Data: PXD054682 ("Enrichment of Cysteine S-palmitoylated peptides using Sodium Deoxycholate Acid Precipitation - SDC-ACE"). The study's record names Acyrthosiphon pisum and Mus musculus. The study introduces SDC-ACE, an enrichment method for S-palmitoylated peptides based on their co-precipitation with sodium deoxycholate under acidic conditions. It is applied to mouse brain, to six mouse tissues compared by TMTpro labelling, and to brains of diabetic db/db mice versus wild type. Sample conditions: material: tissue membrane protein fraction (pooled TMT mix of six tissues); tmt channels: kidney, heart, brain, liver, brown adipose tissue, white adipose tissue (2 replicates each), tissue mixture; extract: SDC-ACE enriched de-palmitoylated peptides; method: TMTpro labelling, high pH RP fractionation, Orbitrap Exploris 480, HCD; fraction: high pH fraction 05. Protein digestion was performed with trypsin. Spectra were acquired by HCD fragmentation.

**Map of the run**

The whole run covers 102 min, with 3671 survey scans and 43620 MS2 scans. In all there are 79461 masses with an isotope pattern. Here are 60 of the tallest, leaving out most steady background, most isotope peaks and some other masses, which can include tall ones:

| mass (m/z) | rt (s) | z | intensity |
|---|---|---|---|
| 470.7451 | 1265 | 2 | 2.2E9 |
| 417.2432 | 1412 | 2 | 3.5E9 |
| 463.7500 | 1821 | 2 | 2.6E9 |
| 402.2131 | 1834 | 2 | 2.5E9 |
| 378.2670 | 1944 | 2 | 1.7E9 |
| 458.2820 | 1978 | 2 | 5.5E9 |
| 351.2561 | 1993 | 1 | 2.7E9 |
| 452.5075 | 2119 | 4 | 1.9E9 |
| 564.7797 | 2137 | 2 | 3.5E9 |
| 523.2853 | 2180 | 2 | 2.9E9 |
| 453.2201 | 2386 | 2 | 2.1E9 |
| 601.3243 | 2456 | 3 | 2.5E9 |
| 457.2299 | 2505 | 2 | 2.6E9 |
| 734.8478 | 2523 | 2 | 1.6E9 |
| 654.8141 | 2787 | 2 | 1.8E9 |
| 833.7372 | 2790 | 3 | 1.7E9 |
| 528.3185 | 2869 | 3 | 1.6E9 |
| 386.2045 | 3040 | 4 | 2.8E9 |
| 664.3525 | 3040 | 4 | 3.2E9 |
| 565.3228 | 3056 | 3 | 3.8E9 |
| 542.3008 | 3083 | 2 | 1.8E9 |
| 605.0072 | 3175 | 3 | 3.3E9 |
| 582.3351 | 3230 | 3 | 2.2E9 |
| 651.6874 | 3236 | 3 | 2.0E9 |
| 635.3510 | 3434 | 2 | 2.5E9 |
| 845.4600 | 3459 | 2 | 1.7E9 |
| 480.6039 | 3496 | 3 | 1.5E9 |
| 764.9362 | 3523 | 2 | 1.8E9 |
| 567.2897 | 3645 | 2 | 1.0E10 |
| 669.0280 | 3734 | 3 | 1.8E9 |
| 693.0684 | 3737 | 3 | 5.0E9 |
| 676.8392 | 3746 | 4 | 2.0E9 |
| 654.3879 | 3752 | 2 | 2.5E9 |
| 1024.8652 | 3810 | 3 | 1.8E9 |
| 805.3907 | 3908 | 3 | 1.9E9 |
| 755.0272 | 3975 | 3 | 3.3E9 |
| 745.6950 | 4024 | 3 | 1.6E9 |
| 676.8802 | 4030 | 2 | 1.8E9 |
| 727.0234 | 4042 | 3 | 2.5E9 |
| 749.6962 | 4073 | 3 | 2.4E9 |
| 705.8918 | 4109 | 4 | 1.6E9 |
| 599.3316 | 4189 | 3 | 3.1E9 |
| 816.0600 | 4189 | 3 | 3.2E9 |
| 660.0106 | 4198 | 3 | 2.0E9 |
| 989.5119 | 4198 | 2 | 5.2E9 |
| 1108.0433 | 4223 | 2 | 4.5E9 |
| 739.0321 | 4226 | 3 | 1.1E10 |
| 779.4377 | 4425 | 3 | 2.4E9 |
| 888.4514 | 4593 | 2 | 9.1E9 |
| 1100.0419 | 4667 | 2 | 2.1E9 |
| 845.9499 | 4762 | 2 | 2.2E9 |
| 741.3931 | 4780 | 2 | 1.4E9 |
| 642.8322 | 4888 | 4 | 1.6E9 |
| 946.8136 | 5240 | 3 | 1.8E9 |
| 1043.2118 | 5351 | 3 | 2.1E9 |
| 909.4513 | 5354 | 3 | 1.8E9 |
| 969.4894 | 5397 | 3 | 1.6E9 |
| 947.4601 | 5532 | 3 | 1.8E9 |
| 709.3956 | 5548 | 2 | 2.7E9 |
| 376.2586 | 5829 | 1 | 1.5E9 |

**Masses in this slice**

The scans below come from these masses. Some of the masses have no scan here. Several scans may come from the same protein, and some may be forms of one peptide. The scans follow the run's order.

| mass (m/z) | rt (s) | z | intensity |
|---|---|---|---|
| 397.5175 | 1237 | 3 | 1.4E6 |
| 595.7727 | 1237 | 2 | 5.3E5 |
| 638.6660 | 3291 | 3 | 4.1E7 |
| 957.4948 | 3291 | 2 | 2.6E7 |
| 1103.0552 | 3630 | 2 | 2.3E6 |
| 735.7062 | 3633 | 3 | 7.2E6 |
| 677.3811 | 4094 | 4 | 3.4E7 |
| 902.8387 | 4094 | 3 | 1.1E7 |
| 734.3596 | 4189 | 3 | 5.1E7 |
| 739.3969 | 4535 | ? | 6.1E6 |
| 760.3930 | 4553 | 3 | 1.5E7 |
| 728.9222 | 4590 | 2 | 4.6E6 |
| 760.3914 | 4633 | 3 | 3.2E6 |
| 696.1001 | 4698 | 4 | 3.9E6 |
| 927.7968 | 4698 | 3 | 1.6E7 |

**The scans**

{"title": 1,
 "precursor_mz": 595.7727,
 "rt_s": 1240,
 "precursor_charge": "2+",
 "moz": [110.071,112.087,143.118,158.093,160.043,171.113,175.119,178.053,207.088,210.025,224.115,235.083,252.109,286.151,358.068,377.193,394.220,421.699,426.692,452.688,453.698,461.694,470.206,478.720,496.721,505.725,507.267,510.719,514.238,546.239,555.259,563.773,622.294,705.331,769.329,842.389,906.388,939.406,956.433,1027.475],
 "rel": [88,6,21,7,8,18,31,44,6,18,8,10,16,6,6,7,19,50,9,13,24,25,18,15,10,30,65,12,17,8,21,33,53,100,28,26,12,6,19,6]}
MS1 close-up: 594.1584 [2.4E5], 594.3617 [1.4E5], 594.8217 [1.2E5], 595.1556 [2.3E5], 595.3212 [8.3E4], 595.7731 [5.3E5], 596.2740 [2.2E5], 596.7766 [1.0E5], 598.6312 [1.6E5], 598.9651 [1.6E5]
Peptide matches:
  VANHM(ox)DGFQR	99%
Source protein: Phosphatidylinositol-3-phosphatase SAC1 (Sacm1l, Q9EP69)
Fragment assignments: y1 175.119 | y4 507.267 | y5 622.294 | y6 769.329 | y7 906.388 | y7++ 453.698 | y8++ 510.719 | y9++ 546.239 | b2 171.113 | y1-NH3 158.093 | y2-NH3 286.151 | y6-CH4SO 705.331 | y7-CH4SO 842.389 | y7-CH4SO++ 421.699 | y8-CH4SO 956.433 | y8-CH4SO++ 478.720 | y9-CH4SO 1027.475 | y9-CH4SO++ 514.238 | a2 143.118 | precursor-CH4SO++ 563.773 | internal NH-CO 224.115 | internal NH 252.109 | immonium H 110.071 | immonium R-NH3 112.087

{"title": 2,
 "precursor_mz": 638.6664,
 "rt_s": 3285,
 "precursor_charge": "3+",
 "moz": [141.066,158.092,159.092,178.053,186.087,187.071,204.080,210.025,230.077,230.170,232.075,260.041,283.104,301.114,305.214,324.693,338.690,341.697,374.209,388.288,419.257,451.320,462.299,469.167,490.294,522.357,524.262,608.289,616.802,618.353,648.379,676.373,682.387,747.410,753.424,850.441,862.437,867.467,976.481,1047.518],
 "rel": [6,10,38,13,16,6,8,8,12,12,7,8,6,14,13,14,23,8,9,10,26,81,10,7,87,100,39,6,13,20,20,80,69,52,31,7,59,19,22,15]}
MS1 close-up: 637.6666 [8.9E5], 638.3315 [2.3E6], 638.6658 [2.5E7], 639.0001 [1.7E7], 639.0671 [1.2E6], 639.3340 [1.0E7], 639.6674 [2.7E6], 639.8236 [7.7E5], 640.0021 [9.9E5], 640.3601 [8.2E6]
Peptide matches:
  (tmtpro)-NAWADNANAC(cam)AK(tmtpro)	99%
Source protein: Phosphatidylinositol-3-phosphatase SAC1 (Sacm1l, Q9EP69)
Fragment assignments: y1 451.320 | y2 522.357 | y3 682.387 | y3++ 341.697 | y4 753.424 | y5 867.467 | b1 419.257 | b2 490.294 | b3 676.373 | b4 747.410 | b5 862.437 | b6 976.481 | b7 1047.518 | y5-NH3 850.441 | a2 462.299 | a3 648.379 | internal NA-CO 158.092 | internal NA 186.087 | internal AD 187.071 | internal AC(cam)-CO 204.080 | internal DN 230.077 | internal AC(cam) 232.075 | internal ADN 301.114 | immonium W 159.092 | intact tag 305.214

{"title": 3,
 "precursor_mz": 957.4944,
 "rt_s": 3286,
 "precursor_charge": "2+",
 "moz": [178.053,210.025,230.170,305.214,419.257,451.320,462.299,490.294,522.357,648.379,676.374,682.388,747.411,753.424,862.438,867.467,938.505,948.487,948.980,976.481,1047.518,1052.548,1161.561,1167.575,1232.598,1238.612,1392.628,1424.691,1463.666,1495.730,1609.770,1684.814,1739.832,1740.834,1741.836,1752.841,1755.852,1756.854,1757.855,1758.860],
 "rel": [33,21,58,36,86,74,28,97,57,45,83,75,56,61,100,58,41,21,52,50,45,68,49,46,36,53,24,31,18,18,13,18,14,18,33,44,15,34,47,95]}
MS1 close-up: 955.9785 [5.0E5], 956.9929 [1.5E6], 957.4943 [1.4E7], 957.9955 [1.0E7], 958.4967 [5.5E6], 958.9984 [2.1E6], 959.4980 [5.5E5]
The same neutral mass as scan 2, at another charge and at about the same time. Recurring here: that scan's b5, b6, b7, y1, y2, y3, y4 and y5.
Peptide matches:
  (tmtpro)-NAWADNANAC(cam)AK(tmtpro)	99%
Source protein: Phosphatidylinositol-3-phosphatase SAC1 (Sacm1l, Q9EP69)
Fragment assignments: y1 451.320 | y2 522.357 | y3 682.388 | y4 753.424 | y5 867.467 | y6 938.505 | y7 1052.548 | y8 1167.575 | y9 1238.612 | y10 1424.691 | y11 1495.730 | b1 419.257 | b2 490.294 | b3 676.374 | b4 747.411 | b5 862.438 | b6 976.481 | b7 1047.518 | b8 1161.561 | b9 1232.598 | b10 1392.628 | b11 1463.666 | a2 462.299 | a3 648.379 | precursor-H2O++ 948.487 | precursor-NH3++ 948.980 | intact tag 305.214

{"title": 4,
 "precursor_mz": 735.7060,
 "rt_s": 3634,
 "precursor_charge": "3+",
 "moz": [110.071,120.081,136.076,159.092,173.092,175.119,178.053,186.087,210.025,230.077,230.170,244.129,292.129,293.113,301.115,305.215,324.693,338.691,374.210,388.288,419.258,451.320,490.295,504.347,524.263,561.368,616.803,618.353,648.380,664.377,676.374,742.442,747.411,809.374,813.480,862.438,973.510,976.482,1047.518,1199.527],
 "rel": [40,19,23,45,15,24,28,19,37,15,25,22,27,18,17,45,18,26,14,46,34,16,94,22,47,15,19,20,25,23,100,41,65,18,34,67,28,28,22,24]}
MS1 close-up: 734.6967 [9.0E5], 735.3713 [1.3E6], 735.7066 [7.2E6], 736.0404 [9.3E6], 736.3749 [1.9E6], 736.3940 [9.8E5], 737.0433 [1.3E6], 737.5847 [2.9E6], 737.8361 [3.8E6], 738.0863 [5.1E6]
Relative to scan 2, the neutral mass is about 291.12 Da heavier. The peaks in common include that scan's b1, b2, b3, b4, b5, b6 and b7. Shifted by that mass: that scan's y1 to 742.442 (y3 here), y2 to 813.480 (y4 here), y3 to 973.510 (y5 here).
Peptide matches:
  (tmtpro)-NAWADNANAC(cam)AK(tmtpro)QY	99%
Source protein: Phosphatidylinositol-3-phosphatase SAC1 (Sacm1l, Q9EP69)
Fragment assignments: y3 742.442 | y4 813.480 | y5 973.510 | b1 419.258 | b2 490.295 | b3 676.374 | b4 747.411 | b5 862.438 | b6 976.482 | b7 1047.518 | y2-H2O 292.129 | y2-NH3 293.113 | a3 648.380 | internal NA 186.087 | internal DN 230.077 | internal ADN 301.115 | internal AK(tmtpro) 504.347 | internal K(tmtpro)Q 561.368 | internal C(cam)AK(tmtpro) 664.377 | immonium Y 136.076 | immonium W 159.092 | intact tag 305.215

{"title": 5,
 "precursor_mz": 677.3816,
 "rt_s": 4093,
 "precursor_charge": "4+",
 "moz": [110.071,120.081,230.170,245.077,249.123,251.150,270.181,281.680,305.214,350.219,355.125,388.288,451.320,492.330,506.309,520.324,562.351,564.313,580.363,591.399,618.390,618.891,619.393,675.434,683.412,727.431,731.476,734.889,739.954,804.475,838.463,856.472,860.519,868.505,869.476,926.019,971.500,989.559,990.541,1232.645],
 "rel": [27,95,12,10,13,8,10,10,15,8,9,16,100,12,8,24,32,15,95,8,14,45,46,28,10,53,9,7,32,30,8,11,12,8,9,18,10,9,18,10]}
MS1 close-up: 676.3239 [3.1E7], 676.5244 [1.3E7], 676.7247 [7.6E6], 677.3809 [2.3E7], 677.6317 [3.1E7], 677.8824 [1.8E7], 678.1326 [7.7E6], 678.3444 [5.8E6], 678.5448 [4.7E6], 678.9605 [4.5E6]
Peptide matches:
  LGVLHVGQK(tmtpro)LEEQDEFEK(tmtpro)	99%
Source protein: Phosphatidylinositol-3-phosphatase SAC1 (Sacm1l, Q9EP69)
Fragment assignments: y1 451.320 | y2 580.363 | y3 727.431 | y4 856.472 | y5 971.500 | b3 270.181 | b5 520.324 | b6 619.393 | b8 804.475 | b9++ 618.891 | b10++ 675.434 | b11++ 739.954 | b13++ 868.505 | b14++ 926.019 | b15++ 990.541 | y2-H2O 562.351 | y2-H2O++ 281.680 | y4-H2O 838.463 | a5 492.330 | a6 591.399 | internal DE 245.077 | internal LH 251.150 | internal VLH 350.219 | internal GQK(tmtpro) 618.390 | internal GQK(tmtpro)L 731.476 | immonium H 110.071 | immonium F 120.081 | intact tag 305.214

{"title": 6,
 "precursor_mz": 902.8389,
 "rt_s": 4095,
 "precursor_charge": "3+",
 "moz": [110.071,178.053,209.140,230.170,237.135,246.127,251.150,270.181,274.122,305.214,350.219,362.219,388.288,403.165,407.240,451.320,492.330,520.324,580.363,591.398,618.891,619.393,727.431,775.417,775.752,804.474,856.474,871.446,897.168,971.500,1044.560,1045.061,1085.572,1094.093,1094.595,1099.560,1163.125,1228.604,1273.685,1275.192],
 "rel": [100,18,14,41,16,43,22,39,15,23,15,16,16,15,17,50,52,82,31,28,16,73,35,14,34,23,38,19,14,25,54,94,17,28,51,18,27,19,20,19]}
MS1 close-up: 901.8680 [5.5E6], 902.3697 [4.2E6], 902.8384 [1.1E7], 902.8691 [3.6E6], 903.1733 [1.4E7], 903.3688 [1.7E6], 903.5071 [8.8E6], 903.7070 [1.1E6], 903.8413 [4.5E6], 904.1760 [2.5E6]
Same neutral mass as scan 5, in a different charge state and at about the same time. The peaks in common include scan 5's b6, b8, b9++, y1, y2, y3, y4 and y5.
Peptide matches:
  LGVLHVGQK(tmtpro)LEEQDEFEK(tmtpro)	99%
Source protein: Phosphatidylinositol-3-phosphatase SAC1 (Sacm1l, Q9EP69)
Fragment assignments: y1 451.320 | y2 580.363 | y3 727.431 | y4 856.474 | y5 971.500 | y6 1099.560 | y7 1228.604 | y12++ 1044.560 | y13++ 1094.093 | b3 270.181 | b5 520.324 | b6 619.393 | b8 804.474 | b9++ 618.891 | y13-NH3++ 1085.572 | a5 492.330 | a6 591.398 | precursor-NH3+++ 897.168 | internal HV-CO 209.140 | internal HV 237.135 | internal LH 251.150 | internal VLH 350.219 | internal GVLH 407.240 | immonium H 110.071 | intact tag 305.214 | y12++ 13C 1045.061 | y13++ 13C 1094.595

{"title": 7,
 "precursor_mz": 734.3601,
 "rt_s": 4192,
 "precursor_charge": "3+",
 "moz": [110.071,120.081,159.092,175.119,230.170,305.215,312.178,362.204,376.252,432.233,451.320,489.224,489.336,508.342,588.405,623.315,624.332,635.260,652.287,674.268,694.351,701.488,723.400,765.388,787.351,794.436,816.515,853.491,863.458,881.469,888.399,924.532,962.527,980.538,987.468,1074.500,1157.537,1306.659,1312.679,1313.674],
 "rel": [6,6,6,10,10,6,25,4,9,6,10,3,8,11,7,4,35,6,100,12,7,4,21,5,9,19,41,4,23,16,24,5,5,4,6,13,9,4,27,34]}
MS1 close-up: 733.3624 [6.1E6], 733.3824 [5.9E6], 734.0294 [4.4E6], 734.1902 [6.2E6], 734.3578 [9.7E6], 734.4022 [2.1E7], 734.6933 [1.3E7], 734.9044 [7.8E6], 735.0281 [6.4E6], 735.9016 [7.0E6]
Peptide matches:
  (tmtpro)-GFDVASVM(ox)SVTLSC(cam)DHR	99%
Source protein: Dihydrolipoyllysine-residue acetyltransferase component of pyruvate dehydrogenase complex, mitochondrial (Dlat, Q8BMF4)
Fragment assignments: y1 175.119 | y2 312.178 | y5 674.268 | y6 787.351 | y7 888.399 | y8 987.468 | y9 1074.500 | b3 624.332 | b4 723.400 | b5 794.436 | b6 881.469 | b7 980.538 | b10 1313.674 | y10-CH4SO 1157.537 | y11-NH3++ 652.287 | b6-H2O 863.458 | b7-H2O 962.527 | immonium H 110.071 | immonium F 120.081 | intact tag 305.215

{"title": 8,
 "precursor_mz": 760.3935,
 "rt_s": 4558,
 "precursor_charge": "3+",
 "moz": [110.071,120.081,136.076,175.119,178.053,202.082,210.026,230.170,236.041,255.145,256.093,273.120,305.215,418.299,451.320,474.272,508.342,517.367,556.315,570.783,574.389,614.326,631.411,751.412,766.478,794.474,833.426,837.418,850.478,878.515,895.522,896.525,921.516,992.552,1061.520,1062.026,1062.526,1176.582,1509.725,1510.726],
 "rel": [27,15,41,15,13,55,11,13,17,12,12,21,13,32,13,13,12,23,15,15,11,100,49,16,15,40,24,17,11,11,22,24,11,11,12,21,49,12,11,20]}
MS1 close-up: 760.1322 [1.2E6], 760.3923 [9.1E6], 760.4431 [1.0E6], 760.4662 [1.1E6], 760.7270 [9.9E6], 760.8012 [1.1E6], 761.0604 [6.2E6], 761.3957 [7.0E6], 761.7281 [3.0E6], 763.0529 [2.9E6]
Peptide matches:
  (tmtpro)-SVDSSLC(cam)DLLRDPSASPR	60%
Source protein: Rho guanine nucleotide exchange factor 10 (Arhgef10, Q8C033), if the peptide is right
Fragment assignments: y1 175.119 | y6 614.326 | y10++ 556.315 | y15++ 837.418 | b12++ 833.426 | y2-NH3 255.145 | intact tag 305.215

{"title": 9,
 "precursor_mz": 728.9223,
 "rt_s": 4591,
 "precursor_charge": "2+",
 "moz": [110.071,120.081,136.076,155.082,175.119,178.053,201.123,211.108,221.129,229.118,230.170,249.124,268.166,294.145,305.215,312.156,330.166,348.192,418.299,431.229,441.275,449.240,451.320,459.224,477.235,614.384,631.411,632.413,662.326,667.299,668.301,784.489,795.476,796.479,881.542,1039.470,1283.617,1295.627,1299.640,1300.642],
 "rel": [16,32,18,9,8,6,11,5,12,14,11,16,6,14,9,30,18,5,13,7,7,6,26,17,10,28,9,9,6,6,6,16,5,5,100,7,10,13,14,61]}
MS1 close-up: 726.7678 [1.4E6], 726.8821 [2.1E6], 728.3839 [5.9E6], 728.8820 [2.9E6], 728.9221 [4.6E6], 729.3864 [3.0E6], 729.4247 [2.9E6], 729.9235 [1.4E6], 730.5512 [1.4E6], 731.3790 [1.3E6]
Peptide matches:
  EVTFVPGLYK(tmtpro)	99%
Source protein: DNA topoisomerase 2-beta (Top2b, Q64511) (or a close relative)
Fragment assignments: y1 451.320 | y2 614.384 | y4 784.489 | y5 881.542 | y5++ 441.275 | b2 229.118 | b3 330.166 | b4 477.235 | b2-H2O 211.108 | b3-H2O 312.156 | b4-H2O 459.224 | a2 201.123 | a4 449.240 | internal PG 155.082 | internal TF-CO 221.129 | internal TF 249.124 | internal PGL 268.166 | internal VTF 348.192 | internal PGLY 431.229 | immonium F 120.081 | immonium Y 136.076 | intact tag 305.215

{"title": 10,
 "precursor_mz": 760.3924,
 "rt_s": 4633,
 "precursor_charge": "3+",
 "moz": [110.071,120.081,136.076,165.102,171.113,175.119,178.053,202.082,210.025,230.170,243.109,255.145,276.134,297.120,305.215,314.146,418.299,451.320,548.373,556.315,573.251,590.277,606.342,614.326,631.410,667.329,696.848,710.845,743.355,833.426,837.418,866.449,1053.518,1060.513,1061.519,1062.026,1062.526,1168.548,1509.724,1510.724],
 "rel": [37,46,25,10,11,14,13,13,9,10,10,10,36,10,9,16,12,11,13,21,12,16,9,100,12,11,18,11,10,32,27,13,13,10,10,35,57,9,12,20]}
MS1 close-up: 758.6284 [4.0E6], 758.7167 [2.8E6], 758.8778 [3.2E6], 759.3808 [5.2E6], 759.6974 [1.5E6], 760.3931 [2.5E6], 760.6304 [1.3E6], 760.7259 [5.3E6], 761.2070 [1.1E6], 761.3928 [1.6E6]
Peptide matches:
  (tmtpro)-SVDSSLC(cam)DLLRDPSASPR	90%
Source protein: Rho guanine nucleotide exchange factor 10 (Arhgef10, Q8C033)
Fragment assignments: y1 175.119 | y6 614.326 | y10++ 556.315 | y15++ 837.418 | b3 606.342 | b7 1053.518 | b8 1168.548 | b12++ 833.426 | y2-NH3 255.145 | intact tag 305.215

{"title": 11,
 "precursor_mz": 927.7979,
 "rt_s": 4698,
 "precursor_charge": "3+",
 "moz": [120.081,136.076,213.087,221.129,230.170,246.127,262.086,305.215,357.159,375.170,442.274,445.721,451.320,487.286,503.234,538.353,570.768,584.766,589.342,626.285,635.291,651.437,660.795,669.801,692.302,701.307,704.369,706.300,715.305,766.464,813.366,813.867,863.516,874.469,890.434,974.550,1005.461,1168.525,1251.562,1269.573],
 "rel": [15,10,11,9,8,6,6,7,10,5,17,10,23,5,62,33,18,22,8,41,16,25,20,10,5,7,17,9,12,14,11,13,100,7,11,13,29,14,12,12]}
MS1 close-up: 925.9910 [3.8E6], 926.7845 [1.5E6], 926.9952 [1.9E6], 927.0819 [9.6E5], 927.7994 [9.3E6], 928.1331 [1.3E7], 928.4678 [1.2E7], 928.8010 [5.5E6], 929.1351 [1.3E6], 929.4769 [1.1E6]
Peptide matches:
  (tmtpro)-HFDGEDYTC(cam)ITFQPDLSK(tmtpro)	99%
Source protein: DNA topoisomerase 2-beta (Top2b, Q64511)
Fragment assignments: y1 451.320 | y2 538.353 | y3 651.437 | y4 766.464 | y5 863.516 | b1 442.274 | b2 589.342 | b3 704.369 | b5 890.434 | b5++ 445.721 | b6 1005.461 | b6++ 503.234 | b7 1168.525 | b7++ 584.766 | b8 1269.573 | b8++ 635.291 | b9++ 715.305 | y6-NH3 974.550 | y6-H2O++ 487.286 | b8-H2O 1251.562 | b8-H2O++ 626.285 | b9-H2O++ 706.300 | b11-H2O++ 813.366 | internal PD 213.087 | internal TC(cam) 262.086 | internal TC(cam)I-H2O 357.159 | internal TC(cam)I 375.170 | immonium F 120.081 | immonium Y 136.076 | intact tag 305.215 | b11-H2O++ 13C 813.867

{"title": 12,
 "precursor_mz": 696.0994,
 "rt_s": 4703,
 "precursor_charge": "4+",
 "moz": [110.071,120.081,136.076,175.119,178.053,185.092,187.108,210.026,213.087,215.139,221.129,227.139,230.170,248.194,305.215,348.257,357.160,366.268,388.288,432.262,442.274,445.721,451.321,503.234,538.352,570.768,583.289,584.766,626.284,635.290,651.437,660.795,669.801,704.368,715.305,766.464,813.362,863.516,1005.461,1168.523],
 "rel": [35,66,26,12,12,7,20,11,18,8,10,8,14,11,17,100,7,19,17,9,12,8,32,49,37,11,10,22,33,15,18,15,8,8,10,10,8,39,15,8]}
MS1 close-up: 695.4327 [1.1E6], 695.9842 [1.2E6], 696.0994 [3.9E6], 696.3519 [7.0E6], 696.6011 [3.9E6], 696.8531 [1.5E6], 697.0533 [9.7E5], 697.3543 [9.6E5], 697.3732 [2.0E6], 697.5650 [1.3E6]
The same neutral mass as scan 11, in a different charge state and at about the same time. Shared peaks include that scan's b7++, b8++, b9++, y1, y2, y3, y4 and y5.
Peptide matches:
  (tmtpro)-HFDGEDYTC(cam)ITFQPDLSK(tmtpro)	99%
Source protein: DNA topoisomerase 2-beta (Top2b, Q64511)
Fragment assignments: y1 451.321 | y2 538.352 | y3 651.437 | y4 766.464 | y5 863.516 | y5++ 432.262 | b1 442.274 | b3 704.368 | b5++ 445.721 | b6 1005.461 | b6++ 503.234 | b7 1168.523 | b7++ 584.766 | b8++ 635.290 | b9++ 715.305 | b8-H2O++ 626.284 | b11-H2O++ 813.362 | internal PD-CO 185.092 | internal PD 213.087 | internal IT 215.139 | immonium H 110.071 | immonium F 120.081 | immonium Y 136.076 | intact tag 305.215

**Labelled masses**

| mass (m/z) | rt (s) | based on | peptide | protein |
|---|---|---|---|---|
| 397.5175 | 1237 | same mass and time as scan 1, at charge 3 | VANHM(ox)DGFQR | Sacm1l |
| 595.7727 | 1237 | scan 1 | VANHM(ox)DGFQR | Sacm1l |
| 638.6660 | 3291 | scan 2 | (tmtpro)-NAWADNANAC(cam)AK(tmtpro) | Sacm1l |
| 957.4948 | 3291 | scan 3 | (tmtpro)-NAWADNANAC(cam)AK(tmtpro) | Sacm1l |
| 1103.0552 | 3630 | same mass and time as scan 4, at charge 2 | (tmtpro)-NAWADNANAC(cam)AK(tmtpro)QY | Sacm1l |
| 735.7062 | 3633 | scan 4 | (tmtpro)-NAWADNANAC(cam)AK(tmtpro)QY | Sacm1l |
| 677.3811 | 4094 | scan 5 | LGVLHVGQK(tmtpro)LEEQDEFEK(tmtpro) | Sacm1l |
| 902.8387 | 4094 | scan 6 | LGVLHVGQK(tmtpro)LEEQDEFEK(tmtpro) | Sacm1l |
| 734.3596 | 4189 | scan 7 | (tmtpro)-GFDVASVM(ox)SVTLSC(cam)DHR | Dlat |
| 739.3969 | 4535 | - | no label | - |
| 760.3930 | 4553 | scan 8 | (tmtpro)-SVDSSLC(cam)DLLRDPSASPR (uncertain) | Arhgef10, if the peptide is right |
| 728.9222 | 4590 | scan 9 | EVTFVPGLYK(tmtpro) | Top2b (or a close relative) |
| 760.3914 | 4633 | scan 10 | (tmtpro)-SVDSSLC(cam)DLLRDPSASPR | Arhgef10 |
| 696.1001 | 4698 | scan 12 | (tmtpro)-HFDGEDYTC(cam)ITFQPDLSK(tmtpro) | Top2b |
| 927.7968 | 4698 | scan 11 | (tmtpro)-HFDGEDYTC(cam)ITFQPDLSK(tmtpro) | Top2b |

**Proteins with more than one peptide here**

- Scans 1, 2, 3, 4, 5 and 6: 4 peptides of Phosphatidylinositol-3-phosphatase SAC1 (Sacm1l, Q9EP69). These scans cover residues 281-290, 415-432 and 436-449 of its 587 residues.
- Scans 9, 11 and 12: 2 peptides of DNA topoisomerase 2-beta (Top2b, Q64511). These scans cover residues 83-92 and 217-234 of its 1612 residues. 1 of the peptides could also come from a close relative.